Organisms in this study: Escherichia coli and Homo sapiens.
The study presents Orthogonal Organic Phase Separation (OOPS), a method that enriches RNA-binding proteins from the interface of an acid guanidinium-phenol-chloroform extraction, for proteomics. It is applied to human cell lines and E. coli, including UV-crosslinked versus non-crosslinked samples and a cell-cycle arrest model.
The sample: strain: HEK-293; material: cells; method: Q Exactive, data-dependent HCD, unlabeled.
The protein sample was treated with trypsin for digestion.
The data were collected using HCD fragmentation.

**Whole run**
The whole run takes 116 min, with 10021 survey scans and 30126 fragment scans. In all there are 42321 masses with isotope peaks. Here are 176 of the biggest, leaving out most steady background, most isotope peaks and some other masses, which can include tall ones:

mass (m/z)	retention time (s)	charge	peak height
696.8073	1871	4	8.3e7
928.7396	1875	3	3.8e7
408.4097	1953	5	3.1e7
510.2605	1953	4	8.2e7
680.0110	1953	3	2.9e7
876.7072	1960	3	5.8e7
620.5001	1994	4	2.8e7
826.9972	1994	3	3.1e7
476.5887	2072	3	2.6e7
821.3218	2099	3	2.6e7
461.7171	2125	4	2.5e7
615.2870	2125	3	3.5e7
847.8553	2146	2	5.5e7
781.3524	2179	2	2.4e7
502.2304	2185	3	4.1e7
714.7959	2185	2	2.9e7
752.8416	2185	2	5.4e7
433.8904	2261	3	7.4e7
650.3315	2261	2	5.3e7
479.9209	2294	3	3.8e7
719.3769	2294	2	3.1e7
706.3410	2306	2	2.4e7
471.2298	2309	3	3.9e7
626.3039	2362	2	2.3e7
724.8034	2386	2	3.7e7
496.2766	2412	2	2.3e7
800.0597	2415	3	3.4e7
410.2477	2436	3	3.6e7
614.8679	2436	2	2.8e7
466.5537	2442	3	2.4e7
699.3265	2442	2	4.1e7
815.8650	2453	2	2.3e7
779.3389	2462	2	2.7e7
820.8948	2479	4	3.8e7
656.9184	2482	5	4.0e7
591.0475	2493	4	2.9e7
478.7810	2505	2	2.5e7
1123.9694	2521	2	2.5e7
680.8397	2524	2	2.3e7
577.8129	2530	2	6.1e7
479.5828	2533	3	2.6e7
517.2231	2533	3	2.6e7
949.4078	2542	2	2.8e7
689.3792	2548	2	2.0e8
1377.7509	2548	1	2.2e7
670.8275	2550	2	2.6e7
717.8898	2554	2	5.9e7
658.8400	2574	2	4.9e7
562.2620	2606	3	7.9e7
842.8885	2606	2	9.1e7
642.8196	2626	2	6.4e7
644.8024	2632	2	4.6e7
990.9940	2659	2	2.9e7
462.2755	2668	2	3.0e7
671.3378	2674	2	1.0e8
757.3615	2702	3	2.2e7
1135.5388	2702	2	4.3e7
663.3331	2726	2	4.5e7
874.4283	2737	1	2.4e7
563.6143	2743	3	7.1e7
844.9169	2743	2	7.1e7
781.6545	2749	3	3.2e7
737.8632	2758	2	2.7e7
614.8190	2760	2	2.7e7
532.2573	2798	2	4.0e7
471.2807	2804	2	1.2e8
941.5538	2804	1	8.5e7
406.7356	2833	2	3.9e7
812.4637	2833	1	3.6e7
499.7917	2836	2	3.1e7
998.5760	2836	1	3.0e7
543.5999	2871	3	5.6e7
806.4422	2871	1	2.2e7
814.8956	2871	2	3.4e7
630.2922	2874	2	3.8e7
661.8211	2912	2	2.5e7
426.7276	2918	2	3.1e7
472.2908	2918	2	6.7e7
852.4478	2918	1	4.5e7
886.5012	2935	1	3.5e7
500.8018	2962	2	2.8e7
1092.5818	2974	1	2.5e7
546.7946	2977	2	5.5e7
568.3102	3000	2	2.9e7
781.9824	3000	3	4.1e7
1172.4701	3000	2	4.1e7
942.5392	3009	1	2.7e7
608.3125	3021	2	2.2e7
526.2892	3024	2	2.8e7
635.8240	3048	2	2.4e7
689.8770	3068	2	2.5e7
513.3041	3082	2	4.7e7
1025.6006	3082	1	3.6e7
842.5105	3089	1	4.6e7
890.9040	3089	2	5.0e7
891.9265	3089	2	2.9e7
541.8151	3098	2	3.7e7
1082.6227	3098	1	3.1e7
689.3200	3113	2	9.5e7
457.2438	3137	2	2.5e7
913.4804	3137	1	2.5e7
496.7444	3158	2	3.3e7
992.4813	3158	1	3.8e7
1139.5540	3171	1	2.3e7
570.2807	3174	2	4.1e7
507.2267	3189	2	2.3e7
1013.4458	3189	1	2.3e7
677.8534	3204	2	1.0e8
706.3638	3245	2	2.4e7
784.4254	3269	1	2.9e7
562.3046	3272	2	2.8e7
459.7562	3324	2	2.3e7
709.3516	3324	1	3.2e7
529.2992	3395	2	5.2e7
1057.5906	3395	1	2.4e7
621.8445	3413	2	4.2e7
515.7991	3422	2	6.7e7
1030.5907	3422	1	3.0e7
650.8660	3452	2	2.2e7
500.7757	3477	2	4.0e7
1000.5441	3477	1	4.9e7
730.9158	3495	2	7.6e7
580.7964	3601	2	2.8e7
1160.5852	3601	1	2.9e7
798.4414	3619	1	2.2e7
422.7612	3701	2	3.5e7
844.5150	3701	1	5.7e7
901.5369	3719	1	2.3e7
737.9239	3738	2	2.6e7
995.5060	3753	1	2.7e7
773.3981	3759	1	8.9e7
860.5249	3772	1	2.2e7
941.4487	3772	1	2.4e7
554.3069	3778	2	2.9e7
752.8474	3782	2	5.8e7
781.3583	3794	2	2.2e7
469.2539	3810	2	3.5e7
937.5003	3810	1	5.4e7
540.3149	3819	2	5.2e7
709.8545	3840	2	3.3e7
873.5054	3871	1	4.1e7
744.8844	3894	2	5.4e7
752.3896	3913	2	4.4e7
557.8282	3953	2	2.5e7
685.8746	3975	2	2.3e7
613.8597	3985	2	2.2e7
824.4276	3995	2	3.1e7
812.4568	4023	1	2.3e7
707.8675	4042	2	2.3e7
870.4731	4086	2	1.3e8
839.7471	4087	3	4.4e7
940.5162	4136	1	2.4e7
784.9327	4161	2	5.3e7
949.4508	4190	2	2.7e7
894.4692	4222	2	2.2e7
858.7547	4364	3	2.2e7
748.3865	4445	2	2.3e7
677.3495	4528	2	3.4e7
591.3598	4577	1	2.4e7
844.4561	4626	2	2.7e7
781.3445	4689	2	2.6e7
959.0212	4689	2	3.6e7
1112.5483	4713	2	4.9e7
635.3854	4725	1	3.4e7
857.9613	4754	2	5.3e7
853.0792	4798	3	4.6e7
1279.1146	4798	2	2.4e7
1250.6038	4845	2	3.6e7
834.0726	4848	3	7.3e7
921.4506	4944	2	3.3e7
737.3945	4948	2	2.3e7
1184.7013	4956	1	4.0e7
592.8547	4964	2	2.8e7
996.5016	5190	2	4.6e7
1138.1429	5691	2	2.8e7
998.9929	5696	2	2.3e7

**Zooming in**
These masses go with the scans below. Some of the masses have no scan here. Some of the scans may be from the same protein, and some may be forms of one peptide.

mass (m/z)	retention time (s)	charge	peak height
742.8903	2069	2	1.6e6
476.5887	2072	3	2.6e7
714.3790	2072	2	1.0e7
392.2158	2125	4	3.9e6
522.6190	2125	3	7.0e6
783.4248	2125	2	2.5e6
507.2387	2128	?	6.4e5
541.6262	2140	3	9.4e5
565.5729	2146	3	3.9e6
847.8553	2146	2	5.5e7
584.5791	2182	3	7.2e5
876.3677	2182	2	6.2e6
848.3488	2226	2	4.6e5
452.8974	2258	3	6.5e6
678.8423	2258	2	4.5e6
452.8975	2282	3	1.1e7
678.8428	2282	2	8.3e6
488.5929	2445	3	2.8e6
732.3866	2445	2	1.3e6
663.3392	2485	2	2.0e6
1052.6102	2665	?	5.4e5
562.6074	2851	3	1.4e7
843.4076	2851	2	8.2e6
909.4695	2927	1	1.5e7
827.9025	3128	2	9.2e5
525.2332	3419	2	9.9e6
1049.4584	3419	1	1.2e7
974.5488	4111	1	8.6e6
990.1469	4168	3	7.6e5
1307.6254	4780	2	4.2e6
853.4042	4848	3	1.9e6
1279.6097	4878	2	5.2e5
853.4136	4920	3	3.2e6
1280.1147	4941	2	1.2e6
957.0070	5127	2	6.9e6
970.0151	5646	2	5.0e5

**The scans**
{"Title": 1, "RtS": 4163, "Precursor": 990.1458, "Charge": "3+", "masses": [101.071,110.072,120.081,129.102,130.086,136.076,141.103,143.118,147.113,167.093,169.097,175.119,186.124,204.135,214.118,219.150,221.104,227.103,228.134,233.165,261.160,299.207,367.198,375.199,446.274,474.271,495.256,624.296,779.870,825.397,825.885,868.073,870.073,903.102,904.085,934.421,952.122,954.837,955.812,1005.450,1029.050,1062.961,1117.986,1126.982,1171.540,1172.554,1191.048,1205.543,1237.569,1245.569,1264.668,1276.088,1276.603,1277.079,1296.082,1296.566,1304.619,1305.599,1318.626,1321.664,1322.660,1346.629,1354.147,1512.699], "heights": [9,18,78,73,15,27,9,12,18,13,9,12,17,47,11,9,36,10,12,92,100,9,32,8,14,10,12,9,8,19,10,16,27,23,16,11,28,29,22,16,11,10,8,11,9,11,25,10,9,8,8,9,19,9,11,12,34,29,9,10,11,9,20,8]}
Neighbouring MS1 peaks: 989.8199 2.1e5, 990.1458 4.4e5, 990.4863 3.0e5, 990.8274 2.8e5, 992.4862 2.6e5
Putative peptide: unassigned

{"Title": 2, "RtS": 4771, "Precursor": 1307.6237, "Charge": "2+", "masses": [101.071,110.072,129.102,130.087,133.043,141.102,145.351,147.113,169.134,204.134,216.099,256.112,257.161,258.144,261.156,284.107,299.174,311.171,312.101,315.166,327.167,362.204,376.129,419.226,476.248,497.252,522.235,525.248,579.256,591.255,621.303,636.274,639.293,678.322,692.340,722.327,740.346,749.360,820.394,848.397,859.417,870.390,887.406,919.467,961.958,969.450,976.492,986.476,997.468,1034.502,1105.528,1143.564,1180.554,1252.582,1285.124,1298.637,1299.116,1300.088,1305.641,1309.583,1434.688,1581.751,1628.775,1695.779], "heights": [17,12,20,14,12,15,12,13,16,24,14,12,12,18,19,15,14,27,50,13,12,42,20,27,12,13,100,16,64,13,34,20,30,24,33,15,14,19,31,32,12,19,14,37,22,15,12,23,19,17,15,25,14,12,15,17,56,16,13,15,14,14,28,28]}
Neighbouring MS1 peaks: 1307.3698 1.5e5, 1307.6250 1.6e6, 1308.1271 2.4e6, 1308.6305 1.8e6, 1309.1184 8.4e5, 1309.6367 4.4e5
Putative peptide: unidentified

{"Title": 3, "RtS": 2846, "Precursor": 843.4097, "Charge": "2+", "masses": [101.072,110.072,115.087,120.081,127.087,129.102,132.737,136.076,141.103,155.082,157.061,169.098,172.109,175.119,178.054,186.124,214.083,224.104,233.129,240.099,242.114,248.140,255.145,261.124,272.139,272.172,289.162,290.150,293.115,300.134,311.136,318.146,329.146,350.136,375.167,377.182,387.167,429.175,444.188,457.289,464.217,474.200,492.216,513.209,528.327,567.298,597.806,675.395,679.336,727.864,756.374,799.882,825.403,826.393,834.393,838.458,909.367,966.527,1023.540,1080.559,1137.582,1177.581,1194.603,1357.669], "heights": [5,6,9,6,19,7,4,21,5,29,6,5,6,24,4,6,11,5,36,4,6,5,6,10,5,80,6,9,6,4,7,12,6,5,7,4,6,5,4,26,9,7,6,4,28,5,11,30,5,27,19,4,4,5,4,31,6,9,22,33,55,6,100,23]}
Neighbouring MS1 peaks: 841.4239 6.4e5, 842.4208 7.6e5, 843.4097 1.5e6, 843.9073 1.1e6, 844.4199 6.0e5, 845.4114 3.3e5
Putative peptide: SSGPYGGGGQYFAK(cam)PR
Estimated probability: 0.90
Peaks accounted for:
175.119 → y1
272.172 → y2
457.289 → y3
528.327 → y4
675.395 → y5
838.458 → y6
1023.540 → y8
1080.559 → y9
1137.582 → y10
1194.603 → y11
597.806 → y11 2+
1357.669 → y12
679.336 → y12 2+
727.864 → y13 2+
756.374 → y14 2+
329.146 → b4
255.145 → y2-NH3
1177.581 → y11-NH3
157.061 → b2-H2O
214.083 → b3-H2O
311.136 → b4-H2O
474.200 → b5-H2O
127.087 → int GP-CO
155.082 → int GP
224.104 → int SGP-H2O
233.129 → int PY-CO
242.114 → int SGP
261.124 → int PY
318.146 → int GPY
375.167 → int GPYG
567.298 → int YFAK(cam)
101.072 → imm(Q)
120.081 → imm(F)
136.076 → imm(Y)

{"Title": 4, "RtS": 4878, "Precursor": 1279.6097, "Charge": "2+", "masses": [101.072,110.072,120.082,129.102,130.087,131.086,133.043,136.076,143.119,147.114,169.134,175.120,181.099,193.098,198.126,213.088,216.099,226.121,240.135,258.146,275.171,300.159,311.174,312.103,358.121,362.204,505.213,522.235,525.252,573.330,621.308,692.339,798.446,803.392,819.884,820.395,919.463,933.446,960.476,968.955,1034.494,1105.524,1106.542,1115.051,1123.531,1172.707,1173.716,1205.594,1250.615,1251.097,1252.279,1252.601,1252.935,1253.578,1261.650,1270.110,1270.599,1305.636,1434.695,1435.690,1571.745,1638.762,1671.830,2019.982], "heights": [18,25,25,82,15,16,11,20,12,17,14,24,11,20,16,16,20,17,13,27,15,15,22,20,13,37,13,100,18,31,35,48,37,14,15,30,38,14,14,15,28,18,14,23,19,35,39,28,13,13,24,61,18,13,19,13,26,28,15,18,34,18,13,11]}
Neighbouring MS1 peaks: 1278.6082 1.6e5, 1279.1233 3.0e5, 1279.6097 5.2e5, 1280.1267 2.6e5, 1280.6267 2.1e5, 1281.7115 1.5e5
Putative peptide: TRDRTC(cam)PVHESPSGIDTSETSPK picked at isotope +1
Estimated probability: 0.60
Peaks accounted for:
147.114 → y1
1034.494 → y10
1305.636 → y13
1434.695 → y14
1571.745 → y15
1123.531 → b9
1252.601 → b10
129.102 → y1-H2O
130.087 → y1-NH3
960.476 → y9-NH3
1105.524 → b9-H2O
1106.542 → b9-NH3
1270.110 → precursor-H2O 2+
1270.599 → precursor-NH3 2+
110.072 → imm(H)
133.043 → imm(C(cam))
1435.690 → y14 M+1

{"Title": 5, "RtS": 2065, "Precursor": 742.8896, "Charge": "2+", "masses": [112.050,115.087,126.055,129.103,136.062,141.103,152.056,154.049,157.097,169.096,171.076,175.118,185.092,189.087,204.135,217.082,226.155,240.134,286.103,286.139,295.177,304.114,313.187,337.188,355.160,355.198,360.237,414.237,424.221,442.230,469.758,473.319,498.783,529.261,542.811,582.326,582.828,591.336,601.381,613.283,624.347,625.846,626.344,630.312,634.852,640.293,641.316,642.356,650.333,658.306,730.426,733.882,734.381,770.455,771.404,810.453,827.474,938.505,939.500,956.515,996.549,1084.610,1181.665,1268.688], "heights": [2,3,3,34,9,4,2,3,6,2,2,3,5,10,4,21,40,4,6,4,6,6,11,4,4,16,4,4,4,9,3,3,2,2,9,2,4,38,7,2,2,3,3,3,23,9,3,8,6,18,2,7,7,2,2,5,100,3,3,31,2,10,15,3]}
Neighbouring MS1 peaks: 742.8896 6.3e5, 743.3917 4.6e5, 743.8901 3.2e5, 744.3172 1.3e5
Putative peptide: unassigned

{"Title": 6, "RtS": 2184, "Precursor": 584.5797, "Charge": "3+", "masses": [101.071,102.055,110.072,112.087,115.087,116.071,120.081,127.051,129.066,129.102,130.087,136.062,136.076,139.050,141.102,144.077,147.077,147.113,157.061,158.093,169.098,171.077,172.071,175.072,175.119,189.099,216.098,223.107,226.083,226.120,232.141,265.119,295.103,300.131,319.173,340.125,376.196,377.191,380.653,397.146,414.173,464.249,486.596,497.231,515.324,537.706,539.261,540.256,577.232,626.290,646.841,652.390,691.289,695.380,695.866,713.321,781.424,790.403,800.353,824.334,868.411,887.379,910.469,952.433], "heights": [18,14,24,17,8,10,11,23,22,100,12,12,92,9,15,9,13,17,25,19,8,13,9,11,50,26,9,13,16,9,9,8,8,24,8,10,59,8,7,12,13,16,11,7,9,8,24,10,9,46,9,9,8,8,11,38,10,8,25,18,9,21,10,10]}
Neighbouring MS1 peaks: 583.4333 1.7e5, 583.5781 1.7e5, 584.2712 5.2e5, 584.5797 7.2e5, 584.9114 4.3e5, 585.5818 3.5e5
Putative peptide: (cam)-NQGGYGGSSSSSSYGSGR
Estimated probability: 0.85
Peaks accounted for:
175.119 → y1
232.141 → y2
319.173 → y3
376.196 → y4
539.261 → y5
626.290 → y6
713.321 → y7
800.353 → y8
887.379 → y9
172.071 → b1
300.131 → b2
414.173 → b4
577.232 → b5
691.289 → b7
158.093 → y1-NH3
340.125 → b3-NH3
397.146 → b4-NH3
144.077 → a1
147.077 → int SS-CO
157.061 → int SS-H2O
175.072 → int SS
101.071 → imm(Q)
112.087 → imm(R-NH3)
136.076 → imm(Y)

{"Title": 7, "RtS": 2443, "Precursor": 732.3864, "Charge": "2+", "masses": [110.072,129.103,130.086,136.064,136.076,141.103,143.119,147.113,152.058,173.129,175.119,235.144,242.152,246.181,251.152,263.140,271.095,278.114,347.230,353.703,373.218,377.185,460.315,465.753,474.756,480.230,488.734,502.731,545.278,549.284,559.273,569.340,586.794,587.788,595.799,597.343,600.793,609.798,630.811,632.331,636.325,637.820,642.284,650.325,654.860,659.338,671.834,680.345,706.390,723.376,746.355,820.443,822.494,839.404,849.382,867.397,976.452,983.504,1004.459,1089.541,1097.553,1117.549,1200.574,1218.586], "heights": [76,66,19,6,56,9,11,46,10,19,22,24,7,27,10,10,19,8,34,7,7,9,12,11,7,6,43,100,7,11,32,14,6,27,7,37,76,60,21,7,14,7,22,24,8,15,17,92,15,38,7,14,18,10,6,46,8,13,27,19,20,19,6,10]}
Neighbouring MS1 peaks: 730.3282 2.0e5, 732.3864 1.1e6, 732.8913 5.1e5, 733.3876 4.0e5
Putative peptide: (+26)-EDSQRPGAHLTVK
Estimated probability: 0.85
Peaks accounted for:
147.113 → y1
246.181 → y2
347.230 → y3
460.315 → y4
822.494 → y8
597.343 → y11 2+
654.860 → y12 2+
271.095 → b2
642.284 → b5
867.397 → b8
1004.459 → b9
502.731 → b9 2+
1117.549 → b10
559.273 → b10 2+
1218.586 → b11
609.798 → b11 2+
659.338 → b12 2+
129.103 → y1-H2O
130.086 → y1-NH3
849.382 → b8-H2O
1200.574 → b11-H2O
600.793 → b11-H2O 2+
650.325 → b12-H2O 2+
839.404 → a8
1089.541 → a10
723.376 → precursor-H2O 2+
251.152 → int HL
110.072 → imm(H)

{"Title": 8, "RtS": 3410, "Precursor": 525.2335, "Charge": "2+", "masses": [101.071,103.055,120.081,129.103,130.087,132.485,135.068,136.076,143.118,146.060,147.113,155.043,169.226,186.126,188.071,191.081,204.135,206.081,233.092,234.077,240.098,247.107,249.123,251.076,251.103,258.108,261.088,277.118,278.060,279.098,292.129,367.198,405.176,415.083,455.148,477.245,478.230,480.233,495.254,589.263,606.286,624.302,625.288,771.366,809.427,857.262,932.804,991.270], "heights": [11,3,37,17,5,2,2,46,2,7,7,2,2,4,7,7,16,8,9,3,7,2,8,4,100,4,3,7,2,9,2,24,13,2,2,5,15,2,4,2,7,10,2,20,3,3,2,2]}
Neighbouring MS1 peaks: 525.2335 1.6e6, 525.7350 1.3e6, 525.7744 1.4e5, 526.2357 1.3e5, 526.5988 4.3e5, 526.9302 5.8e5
Putative peptide: DYFEQYGK
Estimated probability: 0.99
Peaks accounted for:
147.113 → y1
204.135 → y2
367.198 → y3
495.254 → y4
624.302 → y5
771.366 → y6
279.098 → b2
129.103 → y1-H2O
130.087 → y1-NH3
186.126 → y2-H2O
477.245 → y4-H2O
478.230 → y4-NH3
606.286 → y5-H2O
261.088 → b2-H2O
251.103 → a2
240.098 → int EQ-H2O
249.123 → int FE-CO
258.108 → int EQ
277.118 → int FE
292.129 → int QY
405.176 → int FEQ
101.071 → imm(Q)
120.081 → imm(F)
136.076 → imm(Y)

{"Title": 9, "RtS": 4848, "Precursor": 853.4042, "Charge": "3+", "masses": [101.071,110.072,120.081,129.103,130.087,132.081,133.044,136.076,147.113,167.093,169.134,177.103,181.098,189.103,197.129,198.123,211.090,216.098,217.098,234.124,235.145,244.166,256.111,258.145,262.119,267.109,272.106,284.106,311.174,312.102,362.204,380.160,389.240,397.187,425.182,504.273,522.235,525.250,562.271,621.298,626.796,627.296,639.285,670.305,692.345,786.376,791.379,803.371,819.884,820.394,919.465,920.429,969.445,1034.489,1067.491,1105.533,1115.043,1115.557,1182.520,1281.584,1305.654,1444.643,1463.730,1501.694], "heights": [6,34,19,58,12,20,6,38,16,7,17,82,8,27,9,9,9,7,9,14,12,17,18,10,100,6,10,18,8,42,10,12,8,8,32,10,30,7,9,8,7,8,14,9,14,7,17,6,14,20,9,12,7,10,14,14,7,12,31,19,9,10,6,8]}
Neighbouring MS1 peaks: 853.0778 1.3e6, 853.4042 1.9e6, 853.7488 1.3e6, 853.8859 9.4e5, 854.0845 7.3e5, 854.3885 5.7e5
Putative peptide: TRDRTC(cam)PVHESPSGIDTSETSPK picked at isotope +1
Estimated probability: 0.90
Peaks accounted for:
147.113 → y1
244.166 → y2
1034.489 → y10
786.376 → y15 2+
562.271 → b9 2+
626.796 → b10 2+
670.305 → b11 2+
129.103 → y1-H2O
130.087 → y1-NH3
969.445 → b8-NH3
1105.533 → b9-H2O
110.072 → imm(H)
133.044 → imm(C(cam))
627.296 → b10 2+ M+1

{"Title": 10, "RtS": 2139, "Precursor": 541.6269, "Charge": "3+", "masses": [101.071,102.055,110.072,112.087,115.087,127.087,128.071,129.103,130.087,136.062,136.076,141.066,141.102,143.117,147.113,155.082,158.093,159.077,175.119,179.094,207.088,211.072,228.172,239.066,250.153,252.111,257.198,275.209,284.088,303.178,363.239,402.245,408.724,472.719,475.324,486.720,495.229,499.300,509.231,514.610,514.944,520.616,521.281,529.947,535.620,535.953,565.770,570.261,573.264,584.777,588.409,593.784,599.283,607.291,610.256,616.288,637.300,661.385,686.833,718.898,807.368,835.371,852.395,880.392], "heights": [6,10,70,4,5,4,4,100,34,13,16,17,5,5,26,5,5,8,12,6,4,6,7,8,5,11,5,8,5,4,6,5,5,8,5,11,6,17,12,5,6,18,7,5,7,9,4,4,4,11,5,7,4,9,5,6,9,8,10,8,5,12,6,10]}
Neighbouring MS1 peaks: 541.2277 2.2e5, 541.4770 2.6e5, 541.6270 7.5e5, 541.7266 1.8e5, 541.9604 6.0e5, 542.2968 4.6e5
Putative peptide: (cam)-EDSQRPGAHLTVKK
Estimated probability: 0.50
Other candidates: E(cam)DSQRPGAHLTVKK 0.30; ED(cam)SQRPGAHLTVKK 0.05
The doubt is over which residue is modified.
Peaks accounted for, taking the likeliest candidate:
147.113 → y1
275.209 → y2
475.324 → y4
588.409 → y5
363.239 → y6 2+
661.385 → y12 2+
718.898 → y13 2+
129.103 → y1-H2O
130.087 → y1-NH3
257.198 → y2-H2O
284.088 → b2-H2O
880.392 → b8-H2O
509.231 → b9-H2O 2+
565.770 → b10-H2O 2+
616.288 → b11-H2O 2+
159.077 → a1
535.620 → precursor-H2O 3+
535.953 → precursor-NH3 3+
101.071 → imm(Q)
102.055 → imm(E)
110.072 → imm(H)
112.087 → imm(R-NH3)

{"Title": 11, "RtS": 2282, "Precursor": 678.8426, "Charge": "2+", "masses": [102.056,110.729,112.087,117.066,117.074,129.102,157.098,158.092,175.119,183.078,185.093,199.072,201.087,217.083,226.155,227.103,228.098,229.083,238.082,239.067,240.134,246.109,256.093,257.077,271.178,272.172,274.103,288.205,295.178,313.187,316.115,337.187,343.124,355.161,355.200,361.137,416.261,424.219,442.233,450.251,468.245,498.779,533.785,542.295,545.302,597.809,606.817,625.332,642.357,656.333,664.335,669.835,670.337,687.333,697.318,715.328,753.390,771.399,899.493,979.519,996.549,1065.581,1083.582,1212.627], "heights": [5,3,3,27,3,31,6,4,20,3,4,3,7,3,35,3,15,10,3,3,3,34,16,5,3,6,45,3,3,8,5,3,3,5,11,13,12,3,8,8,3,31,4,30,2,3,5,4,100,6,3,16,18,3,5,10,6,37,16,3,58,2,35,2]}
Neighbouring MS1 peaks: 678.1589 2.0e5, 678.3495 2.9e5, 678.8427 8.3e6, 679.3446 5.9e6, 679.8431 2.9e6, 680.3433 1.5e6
Putative peptide: (cam)-SESPKEPEQLR
Estimated probability: 0.85
Peaks accounted for:
175.119 → y1
288.205 → y2
416.261 → y3
545.302 → y4
642.357 → y5
771.399 → y6
899.493 → y7
450.251 → y7 2+
996.549 → y8
498.779 → y8 2+
1083.582 → y9
542.295 → y9 2+
1212.627 → y10
606.817 → y10 2+
274.103 → b2
361.137 → b3
715.328 → b6
158.092 → y1-NH3
271.178 → y2-NH3
625.332 → y5-NH3
753.390 → y6-H2O
979.519 → y8-NH3
1065.581 → y9-H2O
533.785 → y9-NH3 2+
597.809 → y10-H2O 2+
256.093 → b2-H2O
343.124 → b3-H2O
697.318 → b6-H2O
117.066 → a1
246.109 → a2
687.333 → a6
669.835 → precursor-H2O 2+
157.098 → int SP-CO
185.093 → int SP
199.072 → int ES-H2O
217.083 → int ES
226.155 → int PK
227.103 → int EP
295.178 → int SPK-H2O
313.187 → int SPK
337.187 → int PKE-H2O
355.161 → int PEQ
355.200 → int PKE
442.233 → int ESPK
468.245 → int PEQL
102.056 → imm(E)
112.087 → imm(R-NH3)
670.337 → precursor-H2O 2+ M+1

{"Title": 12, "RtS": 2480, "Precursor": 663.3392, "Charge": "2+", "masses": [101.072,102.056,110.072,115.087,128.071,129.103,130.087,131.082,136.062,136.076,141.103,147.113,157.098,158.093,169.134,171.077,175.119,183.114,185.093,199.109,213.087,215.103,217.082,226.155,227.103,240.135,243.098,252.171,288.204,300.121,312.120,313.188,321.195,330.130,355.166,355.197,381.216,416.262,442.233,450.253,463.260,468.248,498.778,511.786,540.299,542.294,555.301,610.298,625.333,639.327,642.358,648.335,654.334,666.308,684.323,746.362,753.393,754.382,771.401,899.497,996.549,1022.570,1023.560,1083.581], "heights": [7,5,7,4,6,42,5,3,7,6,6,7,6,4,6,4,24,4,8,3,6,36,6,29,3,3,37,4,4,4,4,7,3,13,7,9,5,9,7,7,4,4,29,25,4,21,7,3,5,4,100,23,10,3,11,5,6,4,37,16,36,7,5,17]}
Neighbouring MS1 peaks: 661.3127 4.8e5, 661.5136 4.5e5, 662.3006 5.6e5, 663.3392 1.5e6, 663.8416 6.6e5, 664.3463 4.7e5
Against scan 11, this peptide measures about 31.01 Da lighter. Recurring here: that scan's y5, y6, y7, y7 2+, y8, y8 2+, y9 and y9 2+. Shifted by that mass: scan 11's b2 to 243.098, b3 to 330.130, b6 to 684.323.
Putative peptide: (+26)-SESPKEPEQLR
Estimated probability: 0.80
Peaks accounted for:
175.119 → y1
288.204 → y2
416.262 → y3
642.358 → y5
771.401 → y6
899.497 → y7
450.253 → y7 2+
996.549 → y8
498.778 → y8 2+
1083.581 → y9
542.294 → y9 2+
243.098 → b2
330.130 → b3
684.323 → b6
158.093 → y1-NH3
625.333 → y5-NH3
753.393 → y6-H2O
312.120 → b3-H2O
666.308 → b6-H2O
215.103 → a2
654.334 → precursor-H2O 2+
157.098 → int SP-CO
185.093 → int SP
199.109 → int EP-CO
217.082 → int ES
226.155 → int PK
227.103 → int EP
313.188 → int SPK
355.197 → int PKE
442.233 → int ESPK
468.248 → int PEQL
101.072 → imm(Q)
102.056 → imm(E)

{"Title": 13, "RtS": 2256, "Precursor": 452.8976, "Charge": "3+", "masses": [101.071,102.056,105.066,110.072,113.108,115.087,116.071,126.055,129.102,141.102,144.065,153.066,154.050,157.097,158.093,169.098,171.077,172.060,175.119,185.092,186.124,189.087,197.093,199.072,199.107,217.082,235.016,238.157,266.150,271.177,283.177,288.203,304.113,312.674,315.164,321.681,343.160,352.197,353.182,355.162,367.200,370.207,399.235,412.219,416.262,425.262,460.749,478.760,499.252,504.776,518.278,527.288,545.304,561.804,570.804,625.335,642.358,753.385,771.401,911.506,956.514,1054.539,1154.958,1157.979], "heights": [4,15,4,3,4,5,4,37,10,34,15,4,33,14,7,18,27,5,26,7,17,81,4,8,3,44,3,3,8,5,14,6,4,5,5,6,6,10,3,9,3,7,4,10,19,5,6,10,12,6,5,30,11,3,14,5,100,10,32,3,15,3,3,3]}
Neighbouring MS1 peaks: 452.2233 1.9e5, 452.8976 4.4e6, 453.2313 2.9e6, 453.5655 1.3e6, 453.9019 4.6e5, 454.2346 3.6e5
The same neutral mass as scan 11, at another charge and at about the same time. A modification may sit on another residue here, which would move the fragments between the two sites. The peaks in common include that scan's y1, y2, y3, y4, y5 and y6.
Putative peptide: SESPK(cam)EPEQLR
Estimated probability: 0.90
Peaks accounted for:
175.119 → y1
288.203 → y2
416.262 → y3
545.304 → y4
642.358 → y5
321.681 → y5 2+
771.401 → y6
956.514 → y7
478.760 → y7 2+
527.288 → y8 2+
570.804 → y9 2+
217.082 → b2
304.113 → b3
158.093 → y1-NH3
271.177 → y2-NH3
399.235 → y3-NH3
625.335 → y5-NH3
312.674 → y5-H2O 2+
753.385 → y6-H2O
518.278 → y8-H2O 2+
561.804 → y9-H2O 2+
199.072 → b2-H2O
189.087 → a2
157.097 → int SP-CO
185.092 → int SP
283.177 → int PK(cam)
315.164 → int K(cam)E
352.197 → int SPK(cam)-H2O
355.162 → int PEQ
370.207 → int SPK(cam)
412.219 → int PK(cam)E
499.252 → int ESPK(cam)
101.071 → imm(Q)
102.056 → imm(E)

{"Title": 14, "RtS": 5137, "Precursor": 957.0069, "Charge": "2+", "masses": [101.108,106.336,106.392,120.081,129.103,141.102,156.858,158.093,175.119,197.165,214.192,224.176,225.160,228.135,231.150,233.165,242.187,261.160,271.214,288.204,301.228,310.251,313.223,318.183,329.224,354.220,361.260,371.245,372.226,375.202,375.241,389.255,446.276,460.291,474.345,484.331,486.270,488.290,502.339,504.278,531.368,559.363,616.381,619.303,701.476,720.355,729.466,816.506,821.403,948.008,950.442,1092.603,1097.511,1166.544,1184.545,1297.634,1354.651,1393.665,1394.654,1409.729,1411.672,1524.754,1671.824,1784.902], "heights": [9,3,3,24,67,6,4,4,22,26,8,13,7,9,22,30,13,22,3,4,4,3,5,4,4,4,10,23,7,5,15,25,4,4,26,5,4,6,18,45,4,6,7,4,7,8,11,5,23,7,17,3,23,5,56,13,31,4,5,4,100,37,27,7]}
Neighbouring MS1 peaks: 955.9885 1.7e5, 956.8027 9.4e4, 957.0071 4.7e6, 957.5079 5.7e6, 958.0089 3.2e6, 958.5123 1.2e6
Putative peptide: KLFIGGLSFETTDESLR
Estimated probability: 0.99
Peaks accounted for:
175.119 → y1
288.204 → y2
375.241 → y3
504.278 → y4
619.303 → y5
720.355 → y6
821.403 → y7
950.442 → y8
1097.511 → y9
1184.545 → y10
1297.634 → y11
1354.651 → y12
1411.672 → y13
1524.754 → y14
1671.824 → y15
1784.902 → y16
242.187 → b2
389.255 → b3
502.339 → b4
559.363 → b5
616.381 → b6
729.466 → b7
816.506 → b8
1092.603 → b10
1409.729 → b13
158.093 → y1-NH3
486.270 → y4-H2O
1166.544 → y10-H2O
1393.665 → y13-H2O
1394.654 → y13-NH3
224.176 → b2-H2O
225.160 → b2-NH3
371.245 → b3-H2O
372.226 → b3-NH3
484.331 → b4-H2O
101.108 → a1
214.192 → a2
361.260 → a3
474.345 → a4
531.368 → a5
701.476 → a7
948.008 → precursor-H2O 2+
228.135 → int IGG
233.165 → int LF-CO
261.160 → int LF
318.183 → int FIG
375.202 → int FIGG
120.081 → imm(F)

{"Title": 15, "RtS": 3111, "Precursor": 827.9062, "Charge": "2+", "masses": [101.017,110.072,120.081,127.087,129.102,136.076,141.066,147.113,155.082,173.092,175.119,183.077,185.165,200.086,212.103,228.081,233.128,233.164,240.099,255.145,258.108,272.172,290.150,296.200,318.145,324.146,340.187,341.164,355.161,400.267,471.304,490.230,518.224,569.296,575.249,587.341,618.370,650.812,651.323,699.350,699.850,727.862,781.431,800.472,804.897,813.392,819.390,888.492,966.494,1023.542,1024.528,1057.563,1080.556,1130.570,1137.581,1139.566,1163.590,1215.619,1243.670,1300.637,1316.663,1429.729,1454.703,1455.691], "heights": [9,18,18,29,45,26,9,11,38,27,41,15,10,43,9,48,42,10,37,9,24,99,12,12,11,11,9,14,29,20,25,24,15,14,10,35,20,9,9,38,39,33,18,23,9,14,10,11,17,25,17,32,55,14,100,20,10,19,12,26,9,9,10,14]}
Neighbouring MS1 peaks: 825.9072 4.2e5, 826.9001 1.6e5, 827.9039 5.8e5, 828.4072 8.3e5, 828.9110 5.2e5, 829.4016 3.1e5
Putative peptide: (+26)-SSGPYGGGGQYFAKPR
Estimated probability: 0.90
Peaks accounted for:
175.119 → y1
272.172 → y2
400.267 → y3
471.304 → y4
618.370 → y5
781.431 → y6
1023.542 → y9
1080.556 → y10
1137.581 → y11
569.296 → y11 2+
1300.637 → y12
699.350 → y13 2+
1454.703 → y14
727.862 → y14 2+
258.108 → b3
355.161 → b4
518.224 → b5
575.249 → b6
255.145 → y2-NH3
183.077 → b2-H2O
240.099 → b3-H2O
173.092 → a2
490.230 → a5
819.390 → precursor-NH3 2+
127.087 → int GP-CO
155.082 → int GP
318.145 → int GPY
120.081 → imm(F)
136.076 → imm(Y)
699.850 → y13 2+ M+1

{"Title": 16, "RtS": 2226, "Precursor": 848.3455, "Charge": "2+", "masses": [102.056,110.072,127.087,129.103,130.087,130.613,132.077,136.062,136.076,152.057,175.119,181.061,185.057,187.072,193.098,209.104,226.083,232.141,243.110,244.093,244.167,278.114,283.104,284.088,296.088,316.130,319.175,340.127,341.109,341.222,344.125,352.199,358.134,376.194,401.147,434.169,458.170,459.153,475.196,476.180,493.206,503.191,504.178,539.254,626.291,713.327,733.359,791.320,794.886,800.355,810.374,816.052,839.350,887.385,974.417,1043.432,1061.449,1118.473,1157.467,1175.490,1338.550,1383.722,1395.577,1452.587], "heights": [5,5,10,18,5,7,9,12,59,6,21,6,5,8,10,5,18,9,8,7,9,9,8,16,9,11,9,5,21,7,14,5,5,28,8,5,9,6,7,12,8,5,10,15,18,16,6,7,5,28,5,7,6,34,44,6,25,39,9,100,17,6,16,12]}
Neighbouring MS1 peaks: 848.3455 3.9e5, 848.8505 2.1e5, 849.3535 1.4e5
Against scan 6, the neutral mass is about 56.04 Da lighter. Shared peaks include scan 6's y2, y3, y4, y5, y6, y7, y8 and y9. Shifted by that mass: scan 6's b2 to 244.093, b4 to 358.134.
Putative peptide: NQ(deam)GGYGGSSSSSSYGSGR
Estimated probability: 0.70
Other candidates: N(deam)QGGYGGSSSSSSYGSGR 0.25
The doubt is over which residue is modified.
Peaks accounted for, taking the likeliest candidate:
175.119 → y1
232.141 → y2
319.175 → y3
376.194 → y4
539.254 → y5
626.291 → y6
713.327 → y7
800.355 → y8
887.385 → y9
974.417 → y10
1061.449 → y11
1118.473 → y12
1175.490 → y13
1338.550 → y14
1395.577 → y15
1452.587 → y16
791.320 → y17 2+
244.093 → b2
358.134 → b4
1043.432 → y11-H2O
1157.467 → y13-H2O
226.083 → b2-H2O
283.104 → b3-H2O
284.088 → b3-NH3
340.127 → b4-H2O
341.109 → b4-NH3
503.191 → b5-H2O
504.178 → b5-NH3
839.350 → precursor-H2O 2+
187.072 → int Q(deam)G
278.114 → int GGY
136.076 → imm(Y)

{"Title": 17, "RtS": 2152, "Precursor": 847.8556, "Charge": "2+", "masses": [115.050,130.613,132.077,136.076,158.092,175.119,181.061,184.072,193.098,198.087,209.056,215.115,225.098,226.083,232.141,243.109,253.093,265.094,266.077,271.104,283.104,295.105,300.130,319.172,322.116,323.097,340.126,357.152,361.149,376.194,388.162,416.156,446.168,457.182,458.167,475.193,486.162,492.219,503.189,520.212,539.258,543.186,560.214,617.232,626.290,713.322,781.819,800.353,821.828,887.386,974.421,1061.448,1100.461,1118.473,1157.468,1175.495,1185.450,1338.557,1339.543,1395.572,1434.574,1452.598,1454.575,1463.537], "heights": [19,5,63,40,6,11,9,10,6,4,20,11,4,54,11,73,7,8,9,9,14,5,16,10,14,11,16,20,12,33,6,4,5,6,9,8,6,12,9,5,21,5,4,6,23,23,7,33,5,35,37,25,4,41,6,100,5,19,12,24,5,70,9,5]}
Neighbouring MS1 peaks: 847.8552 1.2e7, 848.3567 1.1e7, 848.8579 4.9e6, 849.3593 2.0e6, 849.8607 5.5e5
Compared with scan 6, the neutral mass is about 57.02 Da lighter. The peaks in common include that scan's y2, y3, y4, y5, y6, y7, y8 and y9. Moved by the same mass: scan 6's b2 to 243.109, b4 to 357.152, b5 to 520.212.
Putative peptide: NQGGYGGSSSSSSYGSGR
Estimated probability: 0.99
Peaks accounted for:
175.119 → y1
232.141 → y2
319.172 → y3
376.194 → y4
539.258 → y5
626.290 → y6
713.322 → y7
800.353 → y8
887.386 → y9
974.421 → y10
1061.448 → y11
1118.473 → y12
1175.495 → y13
1338.557 → y14
1395.572 → y15
1452.598 → y16
243.109 → b2
300.130 → b3
357.152 → b4
520.212 → b5
158.092 → y1-NH3
1100.461 → y12-H2O
225.098 → b2-H2O
226.083 → b2-NH3
283.104 → b3-NH3
340.126 → b4-NH3
503.189 → b5-NH3
560.214 → b6-NH3
617.232 → b7-NH3
215.115 → a2
492.219 → a5
115.050 → int GG
136.076 → imm(Y)

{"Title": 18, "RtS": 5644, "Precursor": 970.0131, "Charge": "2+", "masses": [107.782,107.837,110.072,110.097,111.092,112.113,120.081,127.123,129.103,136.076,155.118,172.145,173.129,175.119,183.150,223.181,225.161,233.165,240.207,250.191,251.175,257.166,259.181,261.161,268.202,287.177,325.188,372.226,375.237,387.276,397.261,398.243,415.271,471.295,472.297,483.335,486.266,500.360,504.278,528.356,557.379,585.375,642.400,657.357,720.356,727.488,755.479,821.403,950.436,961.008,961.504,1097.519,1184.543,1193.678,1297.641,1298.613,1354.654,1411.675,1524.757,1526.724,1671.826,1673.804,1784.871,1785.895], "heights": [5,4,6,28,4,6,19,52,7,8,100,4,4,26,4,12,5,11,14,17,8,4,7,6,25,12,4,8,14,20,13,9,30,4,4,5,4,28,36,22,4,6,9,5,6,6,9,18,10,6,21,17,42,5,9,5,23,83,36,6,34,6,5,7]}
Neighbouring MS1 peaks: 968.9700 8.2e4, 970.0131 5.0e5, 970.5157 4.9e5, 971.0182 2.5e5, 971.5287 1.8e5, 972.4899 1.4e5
Against scan 14, this peptide measures about 26.01 Da heavier. Recurring here: that scan's y8, y9, y10, y11, y12, y13, y14 and y15. Shifted by that mass: scan 14's b2 to 268.202, b3 to 415.271, b4 to 528.356, b5 to 585.375, b6 to 642.400.
Putative peptide: (+26)-KLFIGGLSFETTDESLR
Estimated probability: 0.90
Peaks accounted for:
175.119 → y1
375.237 → y3
504.278 → y4
720.356 → y6
821.403 → y7
950.436 → y8
1097.519 → y9
1184.543 → y10
1297.641 → y11
1354.654 → y12
1411.675 → y13
1524.757 → y14
1671.826 → y15
155.118 → b1
268.202 → b2
415.271 → b3
528.356 → b4
585.375 → b5
642.400 → b6
755.479 → b7
486.266 → y4-H2O
250.191 → b2-H2O
251.175 → b2-NH3
397.261 → b3-H2O
398.243 → b3-NH3
127.123 → a1
240.207 → a2
387.276 → a3
500.360 → a4
557.379 → a5
727.488 → a7
961.008 → precursor-H2O 2+
961.504 → precursor-NH3 2+
233.165 → int LF-CO
261.161 → int LF
120.081 → imm(F)

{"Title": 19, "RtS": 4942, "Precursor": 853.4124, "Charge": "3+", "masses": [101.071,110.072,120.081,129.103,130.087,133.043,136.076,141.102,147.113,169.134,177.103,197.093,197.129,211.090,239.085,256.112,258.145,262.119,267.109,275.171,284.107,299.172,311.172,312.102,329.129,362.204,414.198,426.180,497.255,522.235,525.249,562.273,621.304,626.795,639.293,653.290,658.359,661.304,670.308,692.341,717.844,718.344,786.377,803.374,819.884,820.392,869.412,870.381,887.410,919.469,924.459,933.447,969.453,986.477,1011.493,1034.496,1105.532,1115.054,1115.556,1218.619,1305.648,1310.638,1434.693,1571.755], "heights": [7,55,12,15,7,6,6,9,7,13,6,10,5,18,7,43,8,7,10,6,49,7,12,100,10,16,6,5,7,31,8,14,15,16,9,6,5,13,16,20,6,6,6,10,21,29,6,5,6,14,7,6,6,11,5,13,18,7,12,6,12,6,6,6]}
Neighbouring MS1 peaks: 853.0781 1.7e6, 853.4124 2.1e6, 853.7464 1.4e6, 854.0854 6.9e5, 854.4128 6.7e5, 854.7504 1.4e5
Putative peptide: TRDRTC(cam)PVHESPSGIDTSETSPK picked at isotope +1
Estimated probability: 0.90
Peaks accounted for:
147.113 → y1
1034.496 → y10
887.410 → b7
986.477 → b8
562.273 → b9 2+
626.795 → b10 2+
670.308 → b11 2+
129.103 → y1-H2O
130.087 → y1-NH3
869.412 → b7-H2O
870.381 → b7-NH3
969.453 → b8-NH3
1105.532 → b9-H2O
661.304 → b11-H2O 2+
258.145 → int SGI
110.072 → imm(H)
133.043 → imm(C(cam))

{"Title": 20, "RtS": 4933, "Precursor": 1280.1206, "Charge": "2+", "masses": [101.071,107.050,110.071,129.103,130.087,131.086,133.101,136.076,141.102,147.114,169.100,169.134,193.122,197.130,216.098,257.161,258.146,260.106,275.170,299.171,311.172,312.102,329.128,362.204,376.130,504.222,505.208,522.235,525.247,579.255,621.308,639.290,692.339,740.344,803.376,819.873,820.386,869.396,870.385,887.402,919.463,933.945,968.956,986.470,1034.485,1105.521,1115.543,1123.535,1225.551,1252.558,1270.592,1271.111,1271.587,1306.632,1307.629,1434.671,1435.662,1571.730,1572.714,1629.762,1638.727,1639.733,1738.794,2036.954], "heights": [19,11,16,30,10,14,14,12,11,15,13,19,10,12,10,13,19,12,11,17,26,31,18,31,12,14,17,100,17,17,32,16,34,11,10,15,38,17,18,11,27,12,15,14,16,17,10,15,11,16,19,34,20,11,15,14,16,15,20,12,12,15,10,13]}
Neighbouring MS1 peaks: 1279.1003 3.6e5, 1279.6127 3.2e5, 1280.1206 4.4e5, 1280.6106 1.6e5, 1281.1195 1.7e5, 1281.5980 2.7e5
Putative peptide: TRDRTC(cam)PVHESPSGIDTSETSPK picked at isotope +2
Estimated probability: 0.60
Peaks accounted for:
147.114 → y1
1034.485 → y10
1434.671 → y14
1571.730 → y15
887.402 → b7
986.470 → b8
1123.535 → b9
1252.558 → b10
129.103 → y1-H2O
130.087 → y1-NH3
869.396 → b7-H2O
870.385 → b7-NH3
1105.521 → b9-H2O
1270.592 → precursor-NH3 2+
110.071 → imm(H)

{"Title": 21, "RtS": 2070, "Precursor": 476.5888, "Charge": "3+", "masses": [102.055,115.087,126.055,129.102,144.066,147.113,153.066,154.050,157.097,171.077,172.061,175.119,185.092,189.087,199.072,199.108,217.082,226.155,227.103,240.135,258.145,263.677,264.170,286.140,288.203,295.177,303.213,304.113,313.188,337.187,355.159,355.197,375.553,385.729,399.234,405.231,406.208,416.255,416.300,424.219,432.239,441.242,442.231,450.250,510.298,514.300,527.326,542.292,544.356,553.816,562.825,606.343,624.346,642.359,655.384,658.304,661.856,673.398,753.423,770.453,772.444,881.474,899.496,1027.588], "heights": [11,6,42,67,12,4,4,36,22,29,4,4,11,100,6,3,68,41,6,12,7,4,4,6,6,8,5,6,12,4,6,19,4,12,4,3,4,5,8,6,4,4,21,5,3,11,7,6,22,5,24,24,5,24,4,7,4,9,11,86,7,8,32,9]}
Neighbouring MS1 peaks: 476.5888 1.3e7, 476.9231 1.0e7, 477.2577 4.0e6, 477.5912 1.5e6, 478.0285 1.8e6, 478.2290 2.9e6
Against scan 13, this peptide measures about 71.07 Da heavier. The peaks in common include scan 13's b2 and b3. Shifted by that mass, divided by the ion's charge: that scan's y7 to 1027.588 (y8 here), y7 2+ to 514.300 (y8 2+ here), y8 2+ to 562.825 (y9 2+ here), y9 2+ to 606.343 (y10 2+ here).
Putative peptide: SESPKEPEQLRK
Estimated probability: 0.99
Peaks accounted for:
147.113 → y1
303.213 → y2
416.300 → y3
544.356 → y4
673.398 → y5
770.453 → y6
385.729 → y6 2+
899.496 → y7
450.250 → y7 2+
1027.588 → y8
514.300 → y8 2+
562.825 → y9 2+
375.553 → y9 3+
606.343 → y10 2+
217.082 → b2
304.113 → b3
658.304 → b6
129.102 → y1-H2O
527.326 → y4-NH3
264.170 → y4-NH3 2+
655.384 → y5-H2O
753.423 → y6-NH3
881.474 → y7-H2O
441.242 → y7-H2O 2+
553.816 → y9-H2O 2+
661.856 → y11-H2O 2+
199.072 → b2-H2O
189.087 → a2
157.097 → int SP-CO
185.092 → int SP
199.108 → int EP-CO
226.155 → int PK
227.103 → int EP
240.135 → int KE-H2O
258.145 → int KE
295.177 → int SPK-H2O
313.188 → int SPK
337.187 → int PKE-H2O
355.159 → int PEQ
355.197 → int PKE
442.231 → int ESPK
624.346 → int PEQLR
102.055 → imm(E)

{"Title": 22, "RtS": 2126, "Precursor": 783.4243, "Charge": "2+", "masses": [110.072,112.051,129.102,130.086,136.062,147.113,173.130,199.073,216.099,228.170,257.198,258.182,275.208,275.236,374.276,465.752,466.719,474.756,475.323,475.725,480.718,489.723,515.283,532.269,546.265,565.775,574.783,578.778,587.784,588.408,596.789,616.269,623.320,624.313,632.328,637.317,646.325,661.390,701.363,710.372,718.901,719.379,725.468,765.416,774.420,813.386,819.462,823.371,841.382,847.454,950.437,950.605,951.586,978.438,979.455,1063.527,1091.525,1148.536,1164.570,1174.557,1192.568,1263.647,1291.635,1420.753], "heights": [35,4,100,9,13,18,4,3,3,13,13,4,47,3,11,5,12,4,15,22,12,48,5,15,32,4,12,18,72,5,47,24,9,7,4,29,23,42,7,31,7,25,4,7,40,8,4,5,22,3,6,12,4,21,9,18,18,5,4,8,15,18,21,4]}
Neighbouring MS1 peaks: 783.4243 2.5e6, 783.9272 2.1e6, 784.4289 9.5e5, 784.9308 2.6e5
Putative peptide: EDSQRPGAHLTVKK
Estimated probability: 0.99
Peaks accounted for:
147.113 → y1
275.208 → y2
374.276 → y3
475.323 → y4
588.408 → y5
725.468 → y6
661.390 → y12 2+
718.901 → y13 2+
616.269 → b5
841.382 → b8
978.438 → b9
489.723 → b9 2+
1091.525 → b10
546.265 → b10 2+
1192.568 → b11
596.789 → b11 2+
1291.635 → b12
646.325 → b12 2+
710.372 → b13 2+
129.102 → y1-H2O
130.086 → y1-NH3
257.198 → y2-H2O
258.182 → y2-NH3
823.371 → b8-H2O
480.718 → b9-H2O 2+
1174.557 → b11-H2O
587.784 → b11-H2O 2+
637.317 → b12-H2O 2+
701.363 → b13-H2O 2+
813.386 → a8
1063.527 → a10
1164.570 → a11
1263.647 → a12
774.420 → precursor-H2O 2+
216.099 → int SQ
228.170 → int VK
110.072 → imm(H)

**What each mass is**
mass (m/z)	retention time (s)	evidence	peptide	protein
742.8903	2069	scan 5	not assigned	-
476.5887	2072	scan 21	SESPKEPEQLRK	HNRNPA1 (or a close relative)
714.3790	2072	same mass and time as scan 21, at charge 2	SESPKEPEQLRK	HNRNPA1 (or a close relative)
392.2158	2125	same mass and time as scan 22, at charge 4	EDSQRPGAHLTVKK	HNRNPA1 (or a close relative)
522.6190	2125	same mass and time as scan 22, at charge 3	EDSQRPGAHLTVKK	HNRNPA1 (or a close relative)
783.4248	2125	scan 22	EDSQRPGAHLTVKK	HNRNPA1 (or a close relative)
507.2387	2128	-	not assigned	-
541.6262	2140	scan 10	(cam)-EDSQRPGAHLTVKK (site uncertain)	HNRNPA1 (or a close relative)
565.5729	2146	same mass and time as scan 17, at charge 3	NQGGYGGSSSSSSYGSGR	HNRNPA1 (or a close relative)
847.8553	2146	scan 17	NQGGYGGSSSSSSYGSGR	HNRNPA1 (or a close relative)
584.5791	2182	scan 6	(cam)-NQGGYGGSSSSSSYGSGR	HNRNPA1 (or a close relative)
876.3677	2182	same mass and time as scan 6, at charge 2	(cam)-NQGGYGGSSSSSSYGSGR	HNRNPA1 (or a close relative)
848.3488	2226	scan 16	NQ(deam)GGYGGSSSSSSYGSGR (site uncertain)	HNRNPA1 (or a close relative)
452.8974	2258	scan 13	SESPK(cam)EPEQLR	HNRNPA1 (or a close relative)
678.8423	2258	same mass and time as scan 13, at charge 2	SESPK(cam)EPEQLR	HNRNPA1 (or a close relative)
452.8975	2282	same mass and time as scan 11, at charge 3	(cam)-SESPKEPEQLR	HNRNPA1 (or a close relative)
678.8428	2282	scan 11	(cam)-SESPKEPEQLR	HNRNPA1 (or a close relative)
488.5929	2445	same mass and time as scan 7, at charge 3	(+26)-EDSQRPGAHLTVK	HNRNPA1 (or a close relative)
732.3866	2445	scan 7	(+26)-EDSQRPGAHLTVK	HNRNPA1 (or a close relative)
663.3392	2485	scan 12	(+26)-SESPKEPEQLR (uncertain)	HNRNPA1 (or a close relative), if the peptide is right
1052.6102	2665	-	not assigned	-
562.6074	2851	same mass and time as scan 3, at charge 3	SSGPYGGGGQYFAK(cam)PR	HNRNPA1
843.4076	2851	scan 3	SSGPYGGGGQYFAK(cam)PR	HNRNPA1
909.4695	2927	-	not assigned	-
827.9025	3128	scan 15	(+26)-SSGPYGGGGQYFAKPR	HNRNPA1
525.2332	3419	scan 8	DYFEQYGK	HNRNPA1 (or a close relative)
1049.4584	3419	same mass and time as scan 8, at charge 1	DYFEQYGK	HNRNPA1 (or a close relative)
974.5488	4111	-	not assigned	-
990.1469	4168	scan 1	not assigned	-
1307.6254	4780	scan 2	not assigned	-
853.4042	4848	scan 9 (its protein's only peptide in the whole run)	TRDRTC(cam)PVHESPSGIDTSETSPK picked at isotope +1	GON4L (rests on one peptide)
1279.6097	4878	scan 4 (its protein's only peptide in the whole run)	TRDRTC(cam)PVHESPSGIDTSETSPK picked at isotope +1 (uncertain)	GON4L, if the peptide is right (rests on one peptide)
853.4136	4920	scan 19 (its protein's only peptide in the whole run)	TRDRTC(cam)PVHESPSGIDTSETSPK picked at isotope +1	GON4L (rests on one peptide)
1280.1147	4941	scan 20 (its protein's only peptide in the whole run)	TRDRTC(cam)PVHESPSGIDTSETSPK picked at isotope +2 (uncertain)	GON4L, if the peptide is right (rests on one peptide)
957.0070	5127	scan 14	KLFIGGLSFETTDESLR	HNRNPA1 (or a close relative)
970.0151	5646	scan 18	(+26)-KLFIGGLSFETTDESLR	HNRNPA1 (or a close relative)

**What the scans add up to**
- Scans 3, 6, 7, 8, 10, 11, 13, 14, 15, 16, 17, 18, 21 and 22: 8 peptides of Heterogeneous nuclear ribonucleoprotein A1 (HNRNPA1, P09651, Homo sapiens). These scans cover residues 4-31, 93-106, 123-130 and 337-370 of its 372 residues. 7 of the peptides could also come from a close relative. Scan 12 may belong here too.